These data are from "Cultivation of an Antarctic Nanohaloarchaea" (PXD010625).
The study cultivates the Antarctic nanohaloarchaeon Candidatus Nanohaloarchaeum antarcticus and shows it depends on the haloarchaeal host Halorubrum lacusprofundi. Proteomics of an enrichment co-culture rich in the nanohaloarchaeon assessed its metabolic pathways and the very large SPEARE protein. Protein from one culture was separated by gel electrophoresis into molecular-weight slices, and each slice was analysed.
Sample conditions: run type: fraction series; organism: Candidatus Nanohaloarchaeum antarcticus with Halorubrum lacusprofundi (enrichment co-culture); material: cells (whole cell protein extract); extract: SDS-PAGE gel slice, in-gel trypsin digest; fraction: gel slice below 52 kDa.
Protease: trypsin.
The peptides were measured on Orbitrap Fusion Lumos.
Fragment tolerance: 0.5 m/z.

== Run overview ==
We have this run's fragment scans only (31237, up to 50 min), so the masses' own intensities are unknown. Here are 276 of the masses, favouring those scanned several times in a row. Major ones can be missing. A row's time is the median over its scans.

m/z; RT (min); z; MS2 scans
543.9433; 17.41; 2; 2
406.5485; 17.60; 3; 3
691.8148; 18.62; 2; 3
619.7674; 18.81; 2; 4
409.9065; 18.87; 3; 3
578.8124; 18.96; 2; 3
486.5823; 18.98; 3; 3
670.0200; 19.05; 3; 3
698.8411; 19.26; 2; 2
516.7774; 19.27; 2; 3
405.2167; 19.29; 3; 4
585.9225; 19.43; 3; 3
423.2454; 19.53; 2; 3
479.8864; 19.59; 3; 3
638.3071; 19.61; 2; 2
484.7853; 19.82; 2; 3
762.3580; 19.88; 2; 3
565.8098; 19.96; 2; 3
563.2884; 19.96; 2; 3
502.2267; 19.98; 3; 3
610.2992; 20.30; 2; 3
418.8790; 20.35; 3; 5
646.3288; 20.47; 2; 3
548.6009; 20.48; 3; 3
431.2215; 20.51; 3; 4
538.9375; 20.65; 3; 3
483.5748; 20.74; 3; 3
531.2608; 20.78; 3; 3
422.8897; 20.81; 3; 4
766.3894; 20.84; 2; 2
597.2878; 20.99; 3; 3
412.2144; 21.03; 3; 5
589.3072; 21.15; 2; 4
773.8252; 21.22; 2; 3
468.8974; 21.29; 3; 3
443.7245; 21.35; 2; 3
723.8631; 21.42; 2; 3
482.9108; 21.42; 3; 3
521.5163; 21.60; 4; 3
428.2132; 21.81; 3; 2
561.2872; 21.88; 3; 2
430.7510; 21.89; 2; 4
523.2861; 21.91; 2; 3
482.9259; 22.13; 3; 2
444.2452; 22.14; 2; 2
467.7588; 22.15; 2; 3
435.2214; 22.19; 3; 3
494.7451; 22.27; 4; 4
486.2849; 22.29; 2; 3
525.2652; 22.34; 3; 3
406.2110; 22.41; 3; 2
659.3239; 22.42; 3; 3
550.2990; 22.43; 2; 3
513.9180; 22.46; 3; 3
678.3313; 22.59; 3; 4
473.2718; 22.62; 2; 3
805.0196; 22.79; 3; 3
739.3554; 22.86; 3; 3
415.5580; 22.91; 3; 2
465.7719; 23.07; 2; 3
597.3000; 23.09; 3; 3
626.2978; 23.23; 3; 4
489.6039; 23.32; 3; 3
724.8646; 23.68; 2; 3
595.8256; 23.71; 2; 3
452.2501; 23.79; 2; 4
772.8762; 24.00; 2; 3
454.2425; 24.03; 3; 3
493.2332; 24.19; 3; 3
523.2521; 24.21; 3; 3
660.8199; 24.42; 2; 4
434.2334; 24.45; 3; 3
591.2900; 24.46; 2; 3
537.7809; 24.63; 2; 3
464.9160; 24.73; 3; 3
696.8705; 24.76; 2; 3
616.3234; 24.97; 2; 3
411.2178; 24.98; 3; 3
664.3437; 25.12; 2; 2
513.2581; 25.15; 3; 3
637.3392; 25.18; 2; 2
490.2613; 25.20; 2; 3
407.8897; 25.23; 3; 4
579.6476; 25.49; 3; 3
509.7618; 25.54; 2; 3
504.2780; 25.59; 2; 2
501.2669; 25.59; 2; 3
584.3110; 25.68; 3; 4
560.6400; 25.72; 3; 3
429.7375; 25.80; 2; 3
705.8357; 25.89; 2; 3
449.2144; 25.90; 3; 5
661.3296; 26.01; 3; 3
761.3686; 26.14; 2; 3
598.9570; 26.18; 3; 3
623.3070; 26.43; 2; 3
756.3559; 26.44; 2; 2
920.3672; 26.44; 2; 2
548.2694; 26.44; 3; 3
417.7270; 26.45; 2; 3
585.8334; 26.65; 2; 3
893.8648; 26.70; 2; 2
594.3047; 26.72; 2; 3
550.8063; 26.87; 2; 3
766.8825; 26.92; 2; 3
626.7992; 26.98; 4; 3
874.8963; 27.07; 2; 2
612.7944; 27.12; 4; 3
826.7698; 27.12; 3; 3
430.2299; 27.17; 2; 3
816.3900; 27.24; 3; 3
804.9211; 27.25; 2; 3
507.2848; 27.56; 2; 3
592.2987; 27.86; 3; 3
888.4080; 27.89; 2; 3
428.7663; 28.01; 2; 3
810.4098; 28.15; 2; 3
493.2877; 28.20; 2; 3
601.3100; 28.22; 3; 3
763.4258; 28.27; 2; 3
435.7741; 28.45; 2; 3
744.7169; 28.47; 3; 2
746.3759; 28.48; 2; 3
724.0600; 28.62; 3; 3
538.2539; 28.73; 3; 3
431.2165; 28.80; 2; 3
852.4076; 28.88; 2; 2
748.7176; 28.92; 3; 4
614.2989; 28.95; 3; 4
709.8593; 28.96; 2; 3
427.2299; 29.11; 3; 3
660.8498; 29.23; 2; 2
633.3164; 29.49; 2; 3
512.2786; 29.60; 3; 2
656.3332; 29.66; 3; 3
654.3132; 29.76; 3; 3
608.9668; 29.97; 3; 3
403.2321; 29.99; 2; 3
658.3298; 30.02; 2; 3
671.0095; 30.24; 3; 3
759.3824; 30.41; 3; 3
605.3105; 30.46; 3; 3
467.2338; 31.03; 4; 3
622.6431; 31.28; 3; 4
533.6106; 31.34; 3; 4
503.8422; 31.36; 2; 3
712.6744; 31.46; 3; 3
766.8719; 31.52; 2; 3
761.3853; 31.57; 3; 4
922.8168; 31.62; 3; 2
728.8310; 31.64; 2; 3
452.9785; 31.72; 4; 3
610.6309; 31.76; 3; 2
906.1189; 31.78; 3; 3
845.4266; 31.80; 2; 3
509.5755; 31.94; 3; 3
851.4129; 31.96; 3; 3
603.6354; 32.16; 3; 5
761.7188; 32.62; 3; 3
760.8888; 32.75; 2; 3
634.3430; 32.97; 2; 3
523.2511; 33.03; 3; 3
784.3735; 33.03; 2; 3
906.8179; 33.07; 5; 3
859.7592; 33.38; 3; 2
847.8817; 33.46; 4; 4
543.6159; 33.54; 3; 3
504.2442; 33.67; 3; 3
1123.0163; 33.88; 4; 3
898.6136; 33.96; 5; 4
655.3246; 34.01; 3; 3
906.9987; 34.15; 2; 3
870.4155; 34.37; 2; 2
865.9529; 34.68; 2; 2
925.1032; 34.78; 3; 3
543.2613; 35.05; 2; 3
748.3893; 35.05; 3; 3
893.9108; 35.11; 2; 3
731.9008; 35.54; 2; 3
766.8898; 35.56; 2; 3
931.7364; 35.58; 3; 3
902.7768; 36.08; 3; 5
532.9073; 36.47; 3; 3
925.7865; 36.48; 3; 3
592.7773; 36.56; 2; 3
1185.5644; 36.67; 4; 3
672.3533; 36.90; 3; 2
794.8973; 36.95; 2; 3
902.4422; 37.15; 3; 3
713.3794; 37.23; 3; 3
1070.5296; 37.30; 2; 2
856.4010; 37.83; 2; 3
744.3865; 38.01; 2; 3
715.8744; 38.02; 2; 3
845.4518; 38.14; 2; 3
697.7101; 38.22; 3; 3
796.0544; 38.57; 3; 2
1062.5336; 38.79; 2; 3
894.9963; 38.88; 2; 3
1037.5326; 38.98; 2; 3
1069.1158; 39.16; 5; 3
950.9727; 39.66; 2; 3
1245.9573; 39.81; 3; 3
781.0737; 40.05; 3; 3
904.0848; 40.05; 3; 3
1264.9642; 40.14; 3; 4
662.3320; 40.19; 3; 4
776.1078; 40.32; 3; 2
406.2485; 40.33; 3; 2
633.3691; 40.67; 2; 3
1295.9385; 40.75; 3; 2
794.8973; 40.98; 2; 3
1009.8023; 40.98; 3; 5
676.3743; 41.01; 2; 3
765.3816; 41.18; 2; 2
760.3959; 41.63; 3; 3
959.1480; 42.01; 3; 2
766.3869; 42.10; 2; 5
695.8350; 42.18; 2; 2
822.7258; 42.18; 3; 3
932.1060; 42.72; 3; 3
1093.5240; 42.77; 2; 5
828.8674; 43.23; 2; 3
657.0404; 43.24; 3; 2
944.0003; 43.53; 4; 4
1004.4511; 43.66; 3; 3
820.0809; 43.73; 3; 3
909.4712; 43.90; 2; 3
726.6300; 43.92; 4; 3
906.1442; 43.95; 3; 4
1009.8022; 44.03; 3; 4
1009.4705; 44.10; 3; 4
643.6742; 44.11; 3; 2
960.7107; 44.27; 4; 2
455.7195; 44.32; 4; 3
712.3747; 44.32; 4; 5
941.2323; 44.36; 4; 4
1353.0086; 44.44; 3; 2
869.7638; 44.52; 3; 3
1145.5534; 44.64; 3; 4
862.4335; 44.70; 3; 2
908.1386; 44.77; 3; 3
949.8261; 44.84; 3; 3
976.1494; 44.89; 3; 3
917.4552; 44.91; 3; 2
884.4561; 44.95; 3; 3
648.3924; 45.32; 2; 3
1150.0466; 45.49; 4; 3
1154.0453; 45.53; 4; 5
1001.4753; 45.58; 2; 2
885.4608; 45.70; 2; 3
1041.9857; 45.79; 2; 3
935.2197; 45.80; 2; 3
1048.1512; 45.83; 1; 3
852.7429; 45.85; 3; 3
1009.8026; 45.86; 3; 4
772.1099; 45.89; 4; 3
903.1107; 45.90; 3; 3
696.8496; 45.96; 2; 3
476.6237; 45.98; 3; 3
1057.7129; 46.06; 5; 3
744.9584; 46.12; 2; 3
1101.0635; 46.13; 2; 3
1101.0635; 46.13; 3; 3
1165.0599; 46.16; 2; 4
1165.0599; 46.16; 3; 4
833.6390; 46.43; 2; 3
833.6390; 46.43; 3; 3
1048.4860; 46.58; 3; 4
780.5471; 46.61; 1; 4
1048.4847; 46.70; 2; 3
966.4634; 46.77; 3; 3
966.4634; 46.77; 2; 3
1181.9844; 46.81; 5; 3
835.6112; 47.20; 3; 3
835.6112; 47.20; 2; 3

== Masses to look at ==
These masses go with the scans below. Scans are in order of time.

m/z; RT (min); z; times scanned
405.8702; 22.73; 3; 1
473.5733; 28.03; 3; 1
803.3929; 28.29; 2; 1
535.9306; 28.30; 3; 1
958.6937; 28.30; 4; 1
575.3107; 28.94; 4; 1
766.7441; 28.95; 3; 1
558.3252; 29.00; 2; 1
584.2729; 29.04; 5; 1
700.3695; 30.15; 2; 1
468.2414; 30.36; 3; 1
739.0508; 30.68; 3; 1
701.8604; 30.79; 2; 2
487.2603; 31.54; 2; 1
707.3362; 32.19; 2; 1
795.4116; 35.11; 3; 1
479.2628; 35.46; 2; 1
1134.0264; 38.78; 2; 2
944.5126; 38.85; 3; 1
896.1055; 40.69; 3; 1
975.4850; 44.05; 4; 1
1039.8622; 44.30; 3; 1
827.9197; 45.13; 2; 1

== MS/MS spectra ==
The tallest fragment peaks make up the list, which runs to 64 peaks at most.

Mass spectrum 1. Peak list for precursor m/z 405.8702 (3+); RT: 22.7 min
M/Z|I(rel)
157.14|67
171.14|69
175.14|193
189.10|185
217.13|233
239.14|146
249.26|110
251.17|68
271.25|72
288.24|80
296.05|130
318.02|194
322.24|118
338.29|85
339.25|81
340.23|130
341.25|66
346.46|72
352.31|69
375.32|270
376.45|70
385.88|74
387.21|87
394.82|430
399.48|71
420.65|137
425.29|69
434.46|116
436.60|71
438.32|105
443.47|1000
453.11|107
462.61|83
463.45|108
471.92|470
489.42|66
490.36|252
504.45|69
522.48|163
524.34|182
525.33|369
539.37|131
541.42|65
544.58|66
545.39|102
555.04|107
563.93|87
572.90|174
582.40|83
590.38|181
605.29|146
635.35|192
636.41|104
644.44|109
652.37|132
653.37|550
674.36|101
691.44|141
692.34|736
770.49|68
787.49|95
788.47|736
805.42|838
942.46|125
Best match: ATTHLSDDSIR, very high
Matched peaks:
y1-H2O+	157.14
y1+	175.14
y2-NH3+	271.25
y2+	288.24
y3+	375.32
y3+ 13C	376.45
y8++	471.92
y4+	490.36
y9++	522.48
b5+	524.34
y10-H2O++	563.93
y10++	572.90
y5+	605.29
y6-H2O+	674.36
y6+	692.34
y7+	805.42
y8+	942.46

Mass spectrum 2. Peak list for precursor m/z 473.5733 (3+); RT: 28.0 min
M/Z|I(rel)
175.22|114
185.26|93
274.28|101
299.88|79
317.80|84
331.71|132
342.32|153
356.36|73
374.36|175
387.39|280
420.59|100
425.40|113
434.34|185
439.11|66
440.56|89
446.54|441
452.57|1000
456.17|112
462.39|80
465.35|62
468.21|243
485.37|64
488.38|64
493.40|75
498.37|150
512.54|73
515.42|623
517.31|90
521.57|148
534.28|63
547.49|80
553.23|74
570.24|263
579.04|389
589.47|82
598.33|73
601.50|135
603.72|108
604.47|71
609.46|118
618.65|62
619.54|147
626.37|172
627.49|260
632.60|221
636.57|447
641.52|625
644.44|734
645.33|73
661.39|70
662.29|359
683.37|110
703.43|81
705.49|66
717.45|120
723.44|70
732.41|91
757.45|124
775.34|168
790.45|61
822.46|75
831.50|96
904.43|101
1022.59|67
Best match: M[Oxidation]DDRQIEQLVR, very high
Matched peaks:
y1+	175.22
y2+	274.28
b5++	331.71
y3+	387.39
y7-H2O++	434.34
b7++	452.57
y4-NH3+	498.37
y8-H2O++	512.54
y4+	515.42
y8++	521.57
b4+	534.28
y9++	579.04
y5-H2O+	626.37
y10++	636.57
y5+	644.44
y5+ 13C	645.33
b5+	662.29
y6+	757.45
b6+	775.34
b7+	904.43

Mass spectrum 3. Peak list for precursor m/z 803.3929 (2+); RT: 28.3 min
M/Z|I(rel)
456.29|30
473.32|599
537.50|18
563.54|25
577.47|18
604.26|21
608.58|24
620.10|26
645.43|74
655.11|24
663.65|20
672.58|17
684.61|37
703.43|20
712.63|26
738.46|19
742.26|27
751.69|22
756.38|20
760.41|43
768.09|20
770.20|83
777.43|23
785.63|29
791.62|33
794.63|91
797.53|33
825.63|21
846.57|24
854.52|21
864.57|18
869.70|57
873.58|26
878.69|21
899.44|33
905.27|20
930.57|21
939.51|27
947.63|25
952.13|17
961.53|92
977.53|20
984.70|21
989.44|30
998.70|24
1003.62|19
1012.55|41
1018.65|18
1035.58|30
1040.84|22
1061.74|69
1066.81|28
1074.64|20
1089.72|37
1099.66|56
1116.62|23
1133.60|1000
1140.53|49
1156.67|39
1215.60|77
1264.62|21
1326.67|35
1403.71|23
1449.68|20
Best match: VYWQIRDGDPNSR, very high
Matched peaks:
y4-NH3+	456.29
y4+	473.32
y6+	645.43
y7+	760.41
p-H2O++	794.63
b6+	846.57
y8-NH3+	899.44
b7+	961.53
y9-NH3+	1012.55
b8+	1018.65
b9-NH3+	1116.62
b9+	1133.60
y10-NH3+	1140.53
a12+	1403.71

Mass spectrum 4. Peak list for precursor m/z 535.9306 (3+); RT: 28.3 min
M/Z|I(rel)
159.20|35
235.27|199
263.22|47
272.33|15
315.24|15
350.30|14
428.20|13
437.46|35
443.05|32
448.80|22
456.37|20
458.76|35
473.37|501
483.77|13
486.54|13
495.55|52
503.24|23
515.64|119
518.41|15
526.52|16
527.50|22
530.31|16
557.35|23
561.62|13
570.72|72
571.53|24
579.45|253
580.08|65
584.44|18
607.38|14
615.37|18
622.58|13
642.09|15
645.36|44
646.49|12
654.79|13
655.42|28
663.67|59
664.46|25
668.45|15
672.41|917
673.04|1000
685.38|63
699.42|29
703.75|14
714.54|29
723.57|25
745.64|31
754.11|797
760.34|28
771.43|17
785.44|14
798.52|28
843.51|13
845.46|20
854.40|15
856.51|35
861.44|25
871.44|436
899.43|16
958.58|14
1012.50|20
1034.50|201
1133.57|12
The same neutral mass as scan 3, at another charge and at about the same time. Recurring here: that scan's y4+, y6+ and y7+.
Best match: VYWQIRDGDPNSR, very high
Matched peaks:
imm W	159.20
a2+	235.27
b2+	263.22
y11+++	448.80
y8++	458.76
y4+	473.37
y12+++	503.24
y9++	515.64
y10++	579.45
y6+	645.36
y6+ 13C	646.49
y11++	672.41
b11++	673.04
y12++	754.11
y7+	760.34

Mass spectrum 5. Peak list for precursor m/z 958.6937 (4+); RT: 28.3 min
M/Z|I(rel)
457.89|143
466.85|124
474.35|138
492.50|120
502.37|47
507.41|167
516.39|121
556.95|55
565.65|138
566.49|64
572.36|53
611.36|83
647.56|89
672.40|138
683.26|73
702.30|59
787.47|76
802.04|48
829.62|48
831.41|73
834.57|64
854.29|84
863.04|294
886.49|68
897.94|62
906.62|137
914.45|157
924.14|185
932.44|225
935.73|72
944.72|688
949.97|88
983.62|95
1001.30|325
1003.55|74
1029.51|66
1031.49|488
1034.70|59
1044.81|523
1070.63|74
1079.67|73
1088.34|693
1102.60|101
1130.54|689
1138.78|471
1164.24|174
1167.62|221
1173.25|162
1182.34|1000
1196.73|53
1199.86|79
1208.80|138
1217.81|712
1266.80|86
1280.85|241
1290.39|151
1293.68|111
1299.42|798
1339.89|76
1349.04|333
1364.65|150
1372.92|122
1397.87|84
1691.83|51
Best match: ARQEGC[Carbamidomethyl]ETVVYASTSSIYGNRTEPSPVDM[Carbamidomethyl]DVEAR, very low; alternatively ARQEGC[Carbamidomethyl]ETVVYASTSSIYGNRTEPSPVD[Carbamidomethyl]MDVEAR, very low; alternatively ARQEGC[Carbamidomethyl]ETVVYASTSSIYGNRTEPSPVDMD[Carbamidomethyl]VEAR, very low
These differ only in where the modification sits.
Matched peaks (first sequence):
b8++	466.85
y4+	474.35
b9++	516.39
b10++	565.65
y5-NH3+	572.36
b11++	647.56
b6+	702.30
b7+	831.41
b23+++	854.29
b8-H2O+	914.45
b8+	932.44
y27+++	1001.30
a9+	1003.55
b9+	1031.49
y9-H2O+	1070.63
a10+	1102.60
b10+	1130.54
b23++	1280.85
b11+	1293.68
b12+	1364.65
b25++	1372.92

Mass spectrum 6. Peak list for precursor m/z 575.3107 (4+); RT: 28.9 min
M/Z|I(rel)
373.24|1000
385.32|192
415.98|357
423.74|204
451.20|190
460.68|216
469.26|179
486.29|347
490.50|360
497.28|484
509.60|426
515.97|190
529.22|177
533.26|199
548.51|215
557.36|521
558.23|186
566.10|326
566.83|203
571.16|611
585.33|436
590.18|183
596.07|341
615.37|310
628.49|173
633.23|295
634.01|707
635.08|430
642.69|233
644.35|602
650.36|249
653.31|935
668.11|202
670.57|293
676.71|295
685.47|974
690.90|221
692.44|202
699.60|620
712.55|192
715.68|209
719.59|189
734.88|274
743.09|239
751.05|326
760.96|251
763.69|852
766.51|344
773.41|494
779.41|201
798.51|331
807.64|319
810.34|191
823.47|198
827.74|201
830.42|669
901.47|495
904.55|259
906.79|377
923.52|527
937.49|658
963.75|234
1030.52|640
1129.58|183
Best match: NRPEFEGAEVKDKLGAALPTR, very high
Matched peaks:
y3+	373.24
b7++	415.98
y12+++	423.74
b8++	451.20
y4-NH3+ or a4+	469.26
y4+	486.29
y14+++	490.50
b4+	497.28
y15+++	509.60
b9++	515.97
y5+	557.36
y5+ 13C	558.23
p-H2O++++	571.16
y11++	585.33
y6+	628.49
b5+	644.35
y7+	685.47
y13++	699.60
y14++	734.88
b13++	751.05
y15++	763.69
b6+	773.41
y8+	798.51
b14++	807.64
b7+	830.42
b8+	901.47
b18++	963.75
b9+	1030.52
b10+	1129.58

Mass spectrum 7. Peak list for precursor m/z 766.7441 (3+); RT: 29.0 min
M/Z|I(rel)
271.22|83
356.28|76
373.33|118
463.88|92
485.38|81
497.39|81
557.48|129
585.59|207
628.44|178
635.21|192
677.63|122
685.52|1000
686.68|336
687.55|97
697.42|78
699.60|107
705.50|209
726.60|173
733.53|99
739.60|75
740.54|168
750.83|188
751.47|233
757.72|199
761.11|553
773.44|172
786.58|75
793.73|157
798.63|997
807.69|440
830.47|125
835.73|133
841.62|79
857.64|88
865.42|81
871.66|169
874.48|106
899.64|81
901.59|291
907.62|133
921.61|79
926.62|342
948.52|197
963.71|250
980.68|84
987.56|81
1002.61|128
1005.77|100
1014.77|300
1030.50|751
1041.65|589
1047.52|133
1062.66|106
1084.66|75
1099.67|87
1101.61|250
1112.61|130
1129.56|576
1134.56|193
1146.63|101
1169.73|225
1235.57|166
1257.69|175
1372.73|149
Same neutral mass as scan 6, in a different charge state and at about the same time. The peaks in common include that scan's b18++, y3+, y5+, y6+, y7+, y8+, y11++ and y13++.
Best match: NRPEFEGAEVKDKLGAALPTR, very high
Matched peaks:
b2+	271.22
y3-NH3+	356.28
y3+	373.33
y9++	463.88
b4+	497.39
y5+	557.48
y11++	585.59
y6+	628.44
y12++	635.21
y7+	685.52
y7+ 13C	686.68
y13++	699.60
b13++	750.83
p-H2O+++	761.11
b6+	773.44
y8+	798.63
b14++	807.69
b7+	830.47
b16++	871.66
y17++ or b8+	901.59
y9+	926.62
b18++	963.71
y19-H2O++	1005.77
y19++	1014.77
b9+	1030.50
y10+	1041.65
b20++	1062.66
b10+	1129.56
y11+	1169.73
b11+	1257.69
b12+	1372.73

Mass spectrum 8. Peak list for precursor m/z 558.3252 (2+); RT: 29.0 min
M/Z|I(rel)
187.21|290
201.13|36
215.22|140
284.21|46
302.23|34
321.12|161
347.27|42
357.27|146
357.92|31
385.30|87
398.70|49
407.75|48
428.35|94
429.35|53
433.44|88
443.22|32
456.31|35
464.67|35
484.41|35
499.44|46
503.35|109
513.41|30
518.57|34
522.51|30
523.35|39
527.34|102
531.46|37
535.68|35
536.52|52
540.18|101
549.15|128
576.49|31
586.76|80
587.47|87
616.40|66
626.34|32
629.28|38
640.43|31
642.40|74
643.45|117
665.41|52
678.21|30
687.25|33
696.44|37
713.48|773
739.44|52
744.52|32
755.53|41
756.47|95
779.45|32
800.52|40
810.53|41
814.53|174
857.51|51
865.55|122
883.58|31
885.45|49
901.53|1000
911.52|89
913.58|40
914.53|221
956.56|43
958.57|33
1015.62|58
Best match: TLSTPIGVATR, high
Matched peaks:
a2+	187.21
b2+	215.22
b3-H2O+	284.21
b3+	302.23
y3+	347.27
y7++	357.27
b4-H2O+	385.30
y8++	407.75
y4-H2O+	428.35
y5+	503.35
p-H2O++	549.15
y6+	616.40
a7+	642.40
y7-NH3+	696.44
y7+	713.48
y8+	814.53
y9-H2O+	883.58
y9+	901.53
a10+	913.58

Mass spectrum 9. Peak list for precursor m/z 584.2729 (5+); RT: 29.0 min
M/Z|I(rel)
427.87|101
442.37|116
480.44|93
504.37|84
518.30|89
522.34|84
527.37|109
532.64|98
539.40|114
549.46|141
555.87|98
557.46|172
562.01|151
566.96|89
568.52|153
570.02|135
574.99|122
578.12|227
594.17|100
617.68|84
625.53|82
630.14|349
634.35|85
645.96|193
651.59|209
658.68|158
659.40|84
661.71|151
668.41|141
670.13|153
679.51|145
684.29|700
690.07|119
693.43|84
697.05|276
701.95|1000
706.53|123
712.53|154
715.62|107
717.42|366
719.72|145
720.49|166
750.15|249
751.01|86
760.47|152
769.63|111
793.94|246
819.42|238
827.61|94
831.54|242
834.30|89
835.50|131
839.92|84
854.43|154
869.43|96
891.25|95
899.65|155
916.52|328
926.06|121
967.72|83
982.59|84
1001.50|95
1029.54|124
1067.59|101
Best match: IATDHMIEAHEMVHYANVHC[Carbamidomethyl]DGLPR picked at isotope +1, very high
Matched peaks:
y4+	442.37
y5+	557.46
y6+	717.42
y13++	769.63
y7+	854.43
y15++	899.65
b16-H2O++	916.52
b9+ or b17++	982.59
y9+	1067.59

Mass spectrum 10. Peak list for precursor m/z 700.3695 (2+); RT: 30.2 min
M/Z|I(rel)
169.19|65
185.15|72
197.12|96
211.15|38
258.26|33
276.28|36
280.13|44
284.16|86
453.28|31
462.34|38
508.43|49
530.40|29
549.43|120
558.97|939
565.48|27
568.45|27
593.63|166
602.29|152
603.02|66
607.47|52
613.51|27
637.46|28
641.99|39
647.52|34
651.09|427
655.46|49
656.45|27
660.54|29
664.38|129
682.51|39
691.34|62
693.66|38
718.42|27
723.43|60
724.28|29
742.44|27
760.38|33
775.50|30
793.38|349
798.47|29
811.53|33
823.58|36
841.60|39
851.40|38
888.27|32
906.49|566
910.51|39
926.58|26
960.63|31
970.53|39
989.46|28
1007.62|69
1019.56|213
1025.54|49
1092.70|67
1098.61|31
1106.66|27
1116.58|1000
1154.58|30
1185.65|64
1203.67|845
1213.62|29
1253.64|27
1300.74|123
Best match: VPSPLLEDSSVEK, very high
Matched peaks:
a2+	169.19
b2+	197.12
y2-H2O+	258.26
y2+	276.28
b3+	284.16
y4+	462.34
y5+	549.43
y10++	558.97
y11-H2O++	593.63
y11++	602.29
b6+	607.47
y12++	651.09
y6+	664.38
b7-H2O+	718.42
y7+	793.38
b8+	851.40
y8+	906.49
a9+	910.51
b10-H2O+	1007.62
y9+	1019.56
b10+	1025.54
y10-H2O+	1098.61
b11-H2O+	1106.66
y10+	1116.58
y11-H2O+	1185.65
y11+	1203.67
b12+	1253.64
y12+	1300.74

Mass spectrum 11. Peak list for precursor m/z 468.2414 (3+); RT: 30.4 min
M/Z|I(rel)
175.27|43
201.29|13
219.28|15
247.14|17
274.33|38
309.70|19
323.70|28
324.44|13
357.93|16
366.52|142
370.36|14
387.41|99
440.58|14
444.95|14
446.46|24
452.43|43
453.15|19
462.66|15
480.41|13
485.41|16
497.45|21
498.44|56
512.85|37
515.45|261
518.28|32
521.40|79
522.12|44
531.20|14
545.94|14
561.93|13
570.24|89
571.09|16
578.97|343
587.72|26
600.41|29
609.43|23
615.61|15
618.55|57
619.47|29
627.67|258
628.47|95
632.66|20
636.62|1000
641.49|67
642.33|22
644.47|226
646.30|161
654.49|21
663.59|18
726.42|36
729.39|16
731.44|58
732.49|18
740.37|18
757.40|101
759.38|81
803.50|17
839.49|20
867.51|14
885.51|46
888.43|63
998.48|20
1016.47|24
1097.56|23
Relative to scan 2, this peptide measures about 16.00 Da lighter. The peaks in common include that scan's y2+, y3+, y4+, y5+, y6+, y8++, y9++ and y10++. Shifted by that mass, divided by the ion's charge: scan 2's b4+ to 518.28, b5+ to 646.30, b5++ to 323.70, b6+ to 759.38, b7+ to 888.43.
Best match: MDDRQIEQLVR, very high
Matched peaks:
y1+	175.27
y2+	274.33
b5++	323.70
y3+	387.41
y4-H2O+	497.45
y4-NH3+	498.44
y4+	515.45
b4+	518.28
y8++	521.40
y9-H2O++ or y9-NH3++	570.24
y9++	578.97
y10-H2O++	627.67
y10++	636.62
y5+	644.47
b5+	646.30
y6+	757.40
b6+	759.38
y7+	885.51
b7+	888.43
b8+	1016.47

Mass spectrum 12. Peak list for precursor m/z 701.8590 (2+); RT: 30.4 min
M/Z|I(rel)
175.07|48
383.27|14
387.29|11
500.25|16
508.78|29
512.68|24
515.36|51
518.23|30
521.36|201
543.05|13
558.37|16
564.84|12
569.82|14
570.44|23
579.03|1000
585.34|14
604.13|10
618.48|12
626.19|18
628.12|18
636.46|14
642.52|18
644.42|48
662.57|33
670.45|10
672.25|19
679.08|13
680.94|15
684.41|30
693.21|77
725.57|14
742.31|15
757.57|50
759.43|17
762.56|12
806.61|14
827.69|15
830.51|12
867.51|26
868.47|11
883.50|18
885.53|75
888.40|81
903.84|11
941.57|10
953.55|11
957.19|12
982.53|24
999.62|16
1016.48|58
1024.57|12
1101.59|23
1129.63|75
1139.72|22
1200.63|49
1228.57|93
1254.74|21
The same neutral mass as scan 11, in a different charge state and at about the same time. Shared peaks include scan 11's b8+, y1+, y4+, y5+, y6+, y7+, y8++ and y9++.
Best match: MDDRQIEQLVR, very high
Matched peaks:
y1+	175.07
b8++	508.78
y4+	515.36
b4+	518.23
y8++	521.36
y9++	579.03
y5+	644.42
y6+	757.57
y7-H2O+	867.51
y7+	885.53
b7+	888.40
b8+	1016.48
a9+	1101.59
b9+	1129.63
y9-NH3+	1139.72
a10+	1200.63
b10+	1228.57
y10-NH3+	1254.74

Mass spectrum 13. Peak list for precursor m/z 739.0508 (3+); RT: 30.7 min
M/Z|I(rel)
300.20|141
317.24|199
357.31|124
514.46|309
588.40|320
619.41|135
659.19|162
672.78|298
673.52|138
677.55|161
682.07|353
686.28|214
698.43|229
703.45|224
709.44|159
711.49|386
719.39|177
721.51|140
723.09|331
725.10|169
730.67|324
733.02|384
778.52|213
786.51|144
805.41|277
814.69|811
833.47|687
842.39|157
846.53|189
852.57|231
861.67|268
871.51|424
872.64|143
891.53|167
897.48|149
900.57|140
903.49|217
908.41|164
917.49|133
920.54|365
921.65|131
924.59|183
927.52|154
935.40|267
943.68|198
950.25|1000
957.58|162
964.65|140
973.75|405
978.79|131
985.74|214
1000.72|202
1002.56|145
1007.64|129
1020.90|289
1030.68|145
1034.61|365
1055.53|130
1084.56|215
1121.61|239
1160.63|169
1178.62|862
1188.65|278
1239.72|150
Best match: IRVYQWIGGDRPADVGDAAR, very high
Matched peaks:
y3-NH3+	300.20
y3+	317.24
y10++	514.46
y6+	588.40
y7-NH3+	686.28
y7+	703.45
b12++	721.51
p-H2O+++	733.02
y15++	778.52
b14++	814.69
y16++	842.39
b6+	846.53
y9+	871.51
y9+ 13C	872.64
b17++	950.25
y18++	973.75
b18++	985.74
b10+	1188.65

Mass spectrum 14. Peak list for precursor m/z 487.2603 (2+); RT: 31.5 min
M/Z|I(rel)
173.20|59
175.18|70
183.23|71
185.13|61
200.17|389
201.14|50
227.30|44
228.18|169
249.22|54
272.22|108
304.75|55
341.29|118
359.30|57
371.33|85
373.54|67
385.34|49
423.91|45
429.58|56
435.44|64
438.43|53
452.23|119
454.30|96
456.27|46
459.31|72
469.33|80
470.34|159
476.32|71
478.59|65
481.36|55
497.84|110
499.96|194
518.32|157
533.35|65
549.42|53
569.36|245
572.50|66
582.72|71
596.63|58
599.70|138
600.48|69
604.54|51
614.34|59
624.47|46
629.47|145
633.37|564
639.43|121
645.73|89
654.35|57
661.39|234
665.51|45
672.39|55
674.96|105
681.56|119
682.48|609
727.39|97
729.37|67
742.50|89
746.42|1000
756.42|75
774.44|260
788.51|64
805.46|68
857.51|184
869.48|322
Best match: NLLDM[Oxidation]VPR, very high
Matched peaks:
y1+	175.18
a2+	200.17
b2+	228.18
y2+	272.22
b3+	341.29
y3+	371.33
b4+	456.27
y4+	518.32
y5+	633.37
y6-NH3+	729.37
y6+	746.42

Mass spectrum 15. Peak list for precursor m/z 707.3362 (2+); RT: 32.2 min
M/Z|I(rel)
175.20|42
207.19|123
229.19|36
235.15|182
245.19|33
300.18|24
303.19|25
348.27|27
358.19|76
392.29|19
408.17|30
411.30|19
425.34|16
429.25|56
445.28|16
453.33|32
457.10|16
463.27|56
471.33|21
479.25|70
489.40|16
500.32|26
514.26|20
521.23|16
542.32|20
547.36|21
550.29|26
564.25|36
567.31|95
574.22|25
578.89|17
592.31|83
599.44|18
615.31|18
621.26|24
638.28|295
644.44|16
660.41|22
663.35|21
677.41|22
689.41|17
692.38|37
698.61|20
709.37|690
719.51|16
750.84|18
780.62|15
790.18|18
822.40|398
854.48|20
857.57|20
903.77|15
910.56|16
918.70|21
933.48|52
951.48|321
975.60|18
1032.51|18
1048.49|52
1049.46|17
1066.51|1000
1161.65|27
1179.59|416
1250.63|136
Best match: YAIDEIAANYDR, very high
Matched peaks:
y1+	175.20
a2+	207.19
b2+	235.15
b3+	348.27
b4-H2O+	445.28
y3+	453.33
b4+	463.27
y4-NH3+	550.29
a5+	564.25
y4+	567.31
b5-H2O+	574.22
b5+	592.31
y5-NH3+	621.26
y5+	638.28
a6+	677.41
y6-NH3+	692.38
y6+	709.37
y7+	822.40
y8+	951.48
y9-H2O+	1048.49
y9+	1066.51
y10-H2O+	1161.65
y10+	1179.59
y11+	1250.63

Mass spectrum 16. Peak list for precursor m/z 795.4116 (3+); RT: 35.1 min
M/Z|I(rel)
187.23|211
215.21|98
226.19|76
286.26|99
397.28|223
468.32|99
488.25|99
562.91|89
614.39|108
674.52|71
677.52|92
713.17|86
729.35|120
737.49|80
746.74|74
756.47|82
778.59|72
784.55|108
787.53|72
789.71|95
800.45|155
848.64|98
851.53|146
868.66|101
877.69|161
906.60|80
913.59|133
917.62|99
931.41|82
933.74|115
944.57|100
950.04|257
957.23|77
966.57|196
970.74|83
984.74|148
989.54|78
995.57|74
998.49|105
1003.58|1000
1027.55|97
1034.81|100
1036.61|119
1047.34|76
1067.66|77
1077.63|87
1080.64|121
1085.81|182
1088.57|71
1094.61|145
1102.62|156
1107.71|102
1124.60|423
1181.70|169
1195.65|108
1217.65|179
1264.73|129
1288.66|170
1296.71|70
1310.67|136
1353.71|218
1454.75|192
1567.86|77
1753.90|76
Best match: TITTTLGELTGDSGAN[Deamidated]NTKLTFK, high; alternatively TITTTLGELTGDSGANN[Deamidated]TKLTFK, very low
These differ only in where the modification sits.
Matched peaks (first sequence):
a2+	187.23
b2+	215.21
b14++	674.52
y13++	677.52
y6+	737.49
y15++	784.55
p-H2O+++	789.71
y7+	851.53
y17-H2O++	868.66
y17++	877.69
y8+	966.57
y19++	984.74
b20++	995.57
a10+	1003.58
y10-NH3+	1077.63
y21++	1085.81
b11+	1088.57
y10+	1094.61
y11+	1181.70
y12+	1296.71
y13+	1353.71
y14+	1454.75
y15+	1567.86
y17+	1753.90

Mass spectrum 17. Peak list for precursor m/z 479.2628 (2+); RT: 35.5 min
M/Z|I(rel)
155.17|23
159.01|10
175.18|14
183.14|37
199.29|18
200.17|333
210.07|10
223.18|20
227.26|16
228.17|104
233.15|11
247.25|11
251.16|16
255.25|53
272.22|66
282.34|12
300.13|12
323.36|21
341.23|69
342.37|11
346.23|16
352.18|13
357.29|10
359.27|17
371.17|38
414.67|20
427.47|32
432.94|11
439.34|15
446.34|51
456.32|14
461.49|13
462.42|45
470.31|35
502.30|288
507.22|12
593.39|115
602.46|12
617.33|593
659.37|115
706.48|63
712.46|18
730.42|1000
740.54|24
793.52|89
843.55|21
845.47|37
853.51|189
Against scan 14, this peptide measures about 15.99 Da lighter. The peaks in common include that scan's b2+, b3+, y1+, y2+ and y3+. Moved by the same mass: that scan's y4+ to 502.30, y5+ to 617.33, y6+ to 730.42.
Best match: NLLDMVPR, very high
Matched peaks:
y1+	175.18
a2+	200.17
b2+	228.17
y2-NH3+	255.25
y2+	272.22
b3-H2O+	323.36
b3+	341.23
y3+	371.17
p-H2O++	470.31
y4+	502.30
y5+	617.33
y6+	730.42
y7+	843.55

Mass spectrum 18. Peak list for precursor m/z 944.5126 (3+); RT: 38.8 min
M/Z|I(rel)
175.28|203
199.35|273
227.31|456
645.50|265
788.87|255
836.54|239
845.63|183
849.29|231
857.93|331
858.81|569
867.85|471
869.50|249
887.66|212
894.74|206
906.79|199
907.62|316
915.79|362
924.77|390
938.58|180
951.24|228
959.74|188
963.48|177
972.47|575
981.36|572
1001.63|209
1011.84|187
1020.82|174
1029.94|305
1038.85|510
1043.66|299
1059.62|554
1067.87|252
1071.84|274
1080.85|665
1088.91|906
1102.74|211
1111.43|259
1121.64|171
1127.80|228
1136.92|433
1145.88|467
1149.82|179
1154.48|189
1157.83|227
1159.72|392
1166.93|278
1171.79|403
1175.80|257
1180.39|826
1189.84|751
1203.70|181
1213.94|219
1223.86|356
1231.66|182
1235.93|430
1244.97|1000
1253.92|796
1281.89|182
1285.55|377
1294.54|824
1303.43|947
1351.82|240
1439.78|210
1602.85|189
Best match: ILVESLTDIDQELYLGAVVDRGTRR, moderate
Matched peaks:
y1+	175.28
b2+	227.31
y5+	645.50
y22+++	836.54
y23+++	869.50
y16++	924.77
p-H2O+++	938.58
y17++	981.36
y18++	1038.85
y19++	1088.91
y20++	1145.88
y22++	1253.92
y23++	1303.43

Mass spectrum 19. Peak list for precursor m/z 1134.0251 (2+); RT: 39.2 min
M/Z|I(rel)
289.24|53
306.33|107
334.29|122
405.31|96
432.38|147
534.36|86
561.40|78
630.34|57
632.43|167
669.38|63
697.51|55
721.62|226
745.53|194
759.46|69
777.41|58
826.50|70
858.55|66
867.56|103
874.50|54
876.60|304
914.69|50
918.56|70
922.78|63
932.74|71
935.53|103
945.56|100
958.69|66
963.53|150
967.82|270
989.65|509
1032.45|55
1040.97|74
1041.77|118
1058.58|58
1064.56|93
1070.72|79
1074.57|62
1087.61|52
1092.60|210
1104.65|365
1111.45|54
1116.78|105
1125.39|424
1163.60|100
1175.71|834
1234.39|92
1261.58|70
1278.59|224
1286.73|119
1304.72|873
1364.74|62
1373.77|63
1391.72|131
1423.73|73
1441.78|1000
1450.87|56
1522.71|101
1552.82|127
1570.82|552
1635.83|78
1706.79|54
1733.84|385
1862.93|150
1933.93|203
Best match: WFAEYEHEADIMLAESGIR, very high
Matched peaks:
a2+	306.33
b2+	334.29
b3+	405.31
y4+	432.38
b4+	534.36
y5+	561.40
y6+	632.43
a5+	669.38
b5+	697.51
y13++	721.62
y7+	745.53
b6+	826.50
y8-H2O+	858.55
y15++	867.56
y8+	876.60
b15++	918.56
a7+	935.53
b7-H2O+	945.56
y17-H2O++	958.69
b7+	963.53
y17++	967.82
y9+	989.65
y18++	1040.97
a8+	1064.56
b8-H2O+	1074.57
y10-NH3+	1087.61
b8+	1092.60
y10+	1104.65
p-H2O++	1125.39
b9+	1163.60
y11+	1175.71
b10-NH3+	1261.58
b10+	1278.59
y12-H2O+	1286.73
y12+	1304.72
b11-H2O+	1373.77
b11+	1391.72
y13-H2O+	1423.73
y13+	1441.78
b12+	1522.71
y14-H2O+	1552.82
y14+	1570.82
b13+	1635.83
b14+	1706.79
y15+	1733.84
y16+	1862.93
y17+	1933.93

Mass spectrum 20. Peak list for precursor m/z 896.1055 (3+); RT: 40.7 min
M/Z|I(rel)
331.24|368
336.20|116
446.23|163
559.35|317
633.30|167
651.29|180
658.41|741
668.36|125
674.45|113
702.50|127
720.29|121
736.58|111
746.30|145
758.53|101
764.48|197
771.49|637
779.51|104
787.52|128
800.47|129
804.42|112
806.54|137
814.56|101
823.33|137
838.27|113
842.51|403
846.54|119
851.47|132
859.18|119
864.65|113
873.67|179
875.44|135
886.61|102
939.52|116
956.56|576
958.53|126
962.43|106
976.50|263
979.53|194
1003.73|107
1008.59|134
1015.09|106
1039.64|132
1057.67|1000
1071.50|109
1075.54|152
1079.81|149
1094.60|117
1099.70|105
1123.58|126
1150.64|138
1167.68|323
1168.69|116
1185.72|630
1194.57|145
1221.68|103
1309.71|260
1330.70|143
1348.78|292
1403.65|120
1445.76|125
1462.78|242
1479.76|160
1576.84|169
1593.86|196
Best match: TAYADEIETVMNYQTNAIVLDGVR, very high
Matched peaks:
y3+	331.24
b3+	336.20
y4+	446.23
y5+	559.35
b6-H2O+	633.30
b6+	651.29
y6+	658.41
b7-H2O+	746.30
b7+	764.48
y7+	771.49
b14-H2O++	806.54
y8+	842.51
b8-H2O+	875.44
y9-NH3+	939.52
y9+	956.56
b17++	958.53
y17++	962.43
b9-H2O+	976.50
b18++	1015.09
y10-H2O+	1039.64
y10+	1057.67
b10-H2O+	1075.54
y11+	1185.72
y12-H2O+	1330.70
y12+	1348.78
y13-NH3+	1445.76
y13+	1462.78
y14-NH3+	1576.84
y14+	1593.86

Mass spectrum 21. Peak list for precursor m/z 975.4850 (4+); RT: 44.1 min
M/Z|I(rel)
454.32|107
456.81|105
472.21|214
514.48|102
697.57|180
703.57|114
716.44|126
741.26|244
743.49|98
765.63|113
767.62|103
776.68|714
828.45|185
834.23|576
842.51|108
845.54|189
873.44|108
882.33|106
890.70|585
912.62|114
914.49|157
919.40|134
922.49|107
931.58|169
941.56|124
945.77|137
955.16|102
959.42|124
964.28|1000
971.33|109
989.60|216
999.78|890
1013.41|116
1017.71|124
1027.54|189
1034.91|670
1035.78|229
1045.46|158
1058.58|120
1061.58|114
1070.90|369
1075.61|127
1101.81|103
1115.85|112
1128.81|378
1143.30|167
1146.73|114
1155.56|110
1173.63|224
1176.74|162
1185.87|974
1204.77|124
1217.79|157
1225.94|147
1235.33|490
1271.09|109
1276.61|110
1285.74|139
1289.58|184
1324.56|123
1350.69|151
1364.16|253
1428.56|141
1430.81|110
Best match: TGQANPFESLQEQVDDAAAFLDASPGVLDRLKNPER, very high
Matched peaks:
y7++	456.81
b5+	472.21
y12++	697.57
y14++	776.68
y15++	834.23
y16++	890.70
y7+	912.62
y17++	964.28
y18++	999.78
y8+	1027.54
y19++	1034.91
b10+	1045.46
y20++	1070.90
b11-H2O+	1155.56
b11+	1173.63
y22++	1185.87
y23++	1235.33
y25++	1364.16

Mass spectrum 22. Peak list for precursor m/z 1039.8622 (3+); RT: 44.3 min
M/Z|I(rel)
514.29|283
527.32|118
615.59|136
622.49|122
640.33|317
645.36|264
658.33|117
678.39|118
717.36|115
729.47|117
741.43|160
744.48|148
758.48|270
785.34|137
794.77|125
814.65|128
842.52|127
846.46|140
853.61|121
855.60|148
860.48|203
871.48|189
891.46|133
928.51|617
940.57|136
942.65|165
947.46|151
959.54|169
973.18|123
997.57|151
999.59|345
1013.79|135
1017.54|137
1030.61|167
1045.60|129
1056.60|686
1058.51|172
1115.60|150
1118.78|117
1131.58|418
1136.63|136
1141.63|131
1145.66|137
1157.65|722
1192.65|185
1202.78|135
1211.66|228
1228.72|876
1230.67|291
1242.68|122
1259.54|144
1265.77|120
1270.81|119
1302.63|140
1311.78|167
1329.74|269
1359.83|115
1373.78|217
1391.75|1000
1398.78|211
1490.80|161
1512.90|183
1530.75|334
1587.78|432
Best match: LASPTGITGMSDVVSNPVYATGAGLLMYGFK, very high
Matched peaks:
y4+	514.29
b6+	527.32
b7-H2O+	622.49
b7+	640.33
y5+	645.36
b8+	741.43
y6+	758.48
y15++	794.77
b17++	814.65
y7+	871.48
y8+	928.51
y9+	999.59
y10+	1056.60
b12+	1131.58
y11+	1157.65
y12-NH3+	1211.66
y12+	1228.72
b13+	1230.67
b27++	1302.63
b14-H2O+	1311.78
b14+	1329.74
y13-H2O+	1373.78
y13+	1391.75
b15-H2O+	1398.78
y14+	1490.80
b16+	1530.75
y15+	1587.78

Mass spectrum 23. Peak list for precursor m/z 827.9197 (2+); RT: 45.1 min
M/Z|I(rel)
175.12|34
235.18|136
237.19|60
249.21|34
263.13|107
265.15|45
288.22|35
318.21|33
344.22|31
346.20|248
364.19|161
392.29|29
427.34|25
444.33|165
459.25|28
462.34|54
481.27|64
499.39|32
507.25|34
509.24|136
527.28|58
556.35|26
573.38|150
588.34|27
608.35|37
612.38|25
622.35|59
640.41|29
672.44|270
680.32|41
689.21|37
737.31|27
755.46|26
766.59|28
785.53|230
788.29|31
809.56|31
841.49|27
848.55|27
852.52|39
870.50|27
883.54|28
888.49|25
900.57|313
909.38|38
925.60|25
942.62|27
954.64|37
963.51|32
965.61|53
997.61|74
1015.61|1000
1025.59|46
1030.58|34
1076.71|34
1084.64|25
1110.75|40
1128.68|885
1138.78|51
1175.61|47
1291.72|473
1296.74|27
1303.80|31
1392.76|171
Best match: DFTYIDDIVEGVVR[Methyl], moderate; alternatively DFTYIDDIVE[Methyl]GVVR, very low
These differ only in where the modification sits.
Matched peaks (first sequence):
a2+	235.18
b2+	263.13
y2+	288.22
b3-H2O+	346.20
b3+	364.19
y4-NH3+	427.34
y4+	444.33
b4-H2O+	509.24
b4+	527.28
y5-NH3+	556.35
y5+	573.38
a5+	612.38
b5-H2O+	622.35
b5+	640.41
y6+	672.44
b6-H2O+	737.31
b6+	755.46
y7+	785.53
b7-H2O+	852.52
b7+	870.50
y8-NH3+	883.54
y8+	900.57
y9-H2O+	997.61
y9+	1015.61
y10-H2O+	1110.75
y10+	1128.68
y11+	1291.72
y12+	1392.76

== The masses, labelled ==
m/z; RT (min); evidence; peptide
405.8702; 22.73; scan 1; ATTHLSDDSIR
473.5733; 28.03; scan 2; M[Oxidation]DDRQIEQLVR
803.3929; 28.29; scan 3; VYWQIRDGDPNSR
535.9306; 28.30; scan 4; VYWQIRDGDPNSR
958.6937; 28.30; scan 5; ARQEGC[Carbamidomethyl]ETVVYASTSSIYGNRTEPSPVDM[Carbamidomethyl]DVEAR (only a guess)
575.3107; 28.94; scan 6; NRPEFEGAEVKDKLGAALPTR
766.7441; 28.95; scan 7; NRPEFEGAEVKDKLGAALPTR
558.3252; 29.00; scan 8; TLSTPIGVATR
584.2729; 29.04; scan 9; IATDHMIEAHEMVHYANVHC[Carbamidomethyl]DGLPR picked at isotope +1
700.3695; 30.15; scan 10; VPSPLLEDSSVEK
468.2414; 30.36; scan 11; MDDRQIEQLVR
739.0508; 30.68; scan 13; IRVYQWIGGDRPADVGDAAR
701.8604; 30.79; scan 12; MDDRQIEQLVR
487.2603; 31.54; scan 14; NLLDM[Oxidation]VPR
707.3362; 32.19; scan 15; YAIDEIAANYDR
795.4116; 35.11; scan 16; TITTTLGELTGDSGAN[Deamidated]NTKLTFK (site uncertain)
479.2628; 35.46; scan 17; NLLDMVPR
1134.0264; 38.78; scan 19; WFAEYEHEADIMLAESGIR
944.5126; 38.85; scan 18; ILVESLTDIDQELYLGAVVDRGTRR (uncertain)
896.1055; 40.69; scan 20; TAYADEIETVMNYQTNAIVLDGVR
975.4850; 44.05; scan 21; TGQANPFESLQEQVDDAAAFLDASPGVLDRLKNPER
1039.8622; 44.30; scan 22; LASPTGITGMSDVVSNPVYATGAGLLMYGFK
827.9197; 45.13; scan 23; DFTYIDDIVEGVVR[Methyl] (uncertain)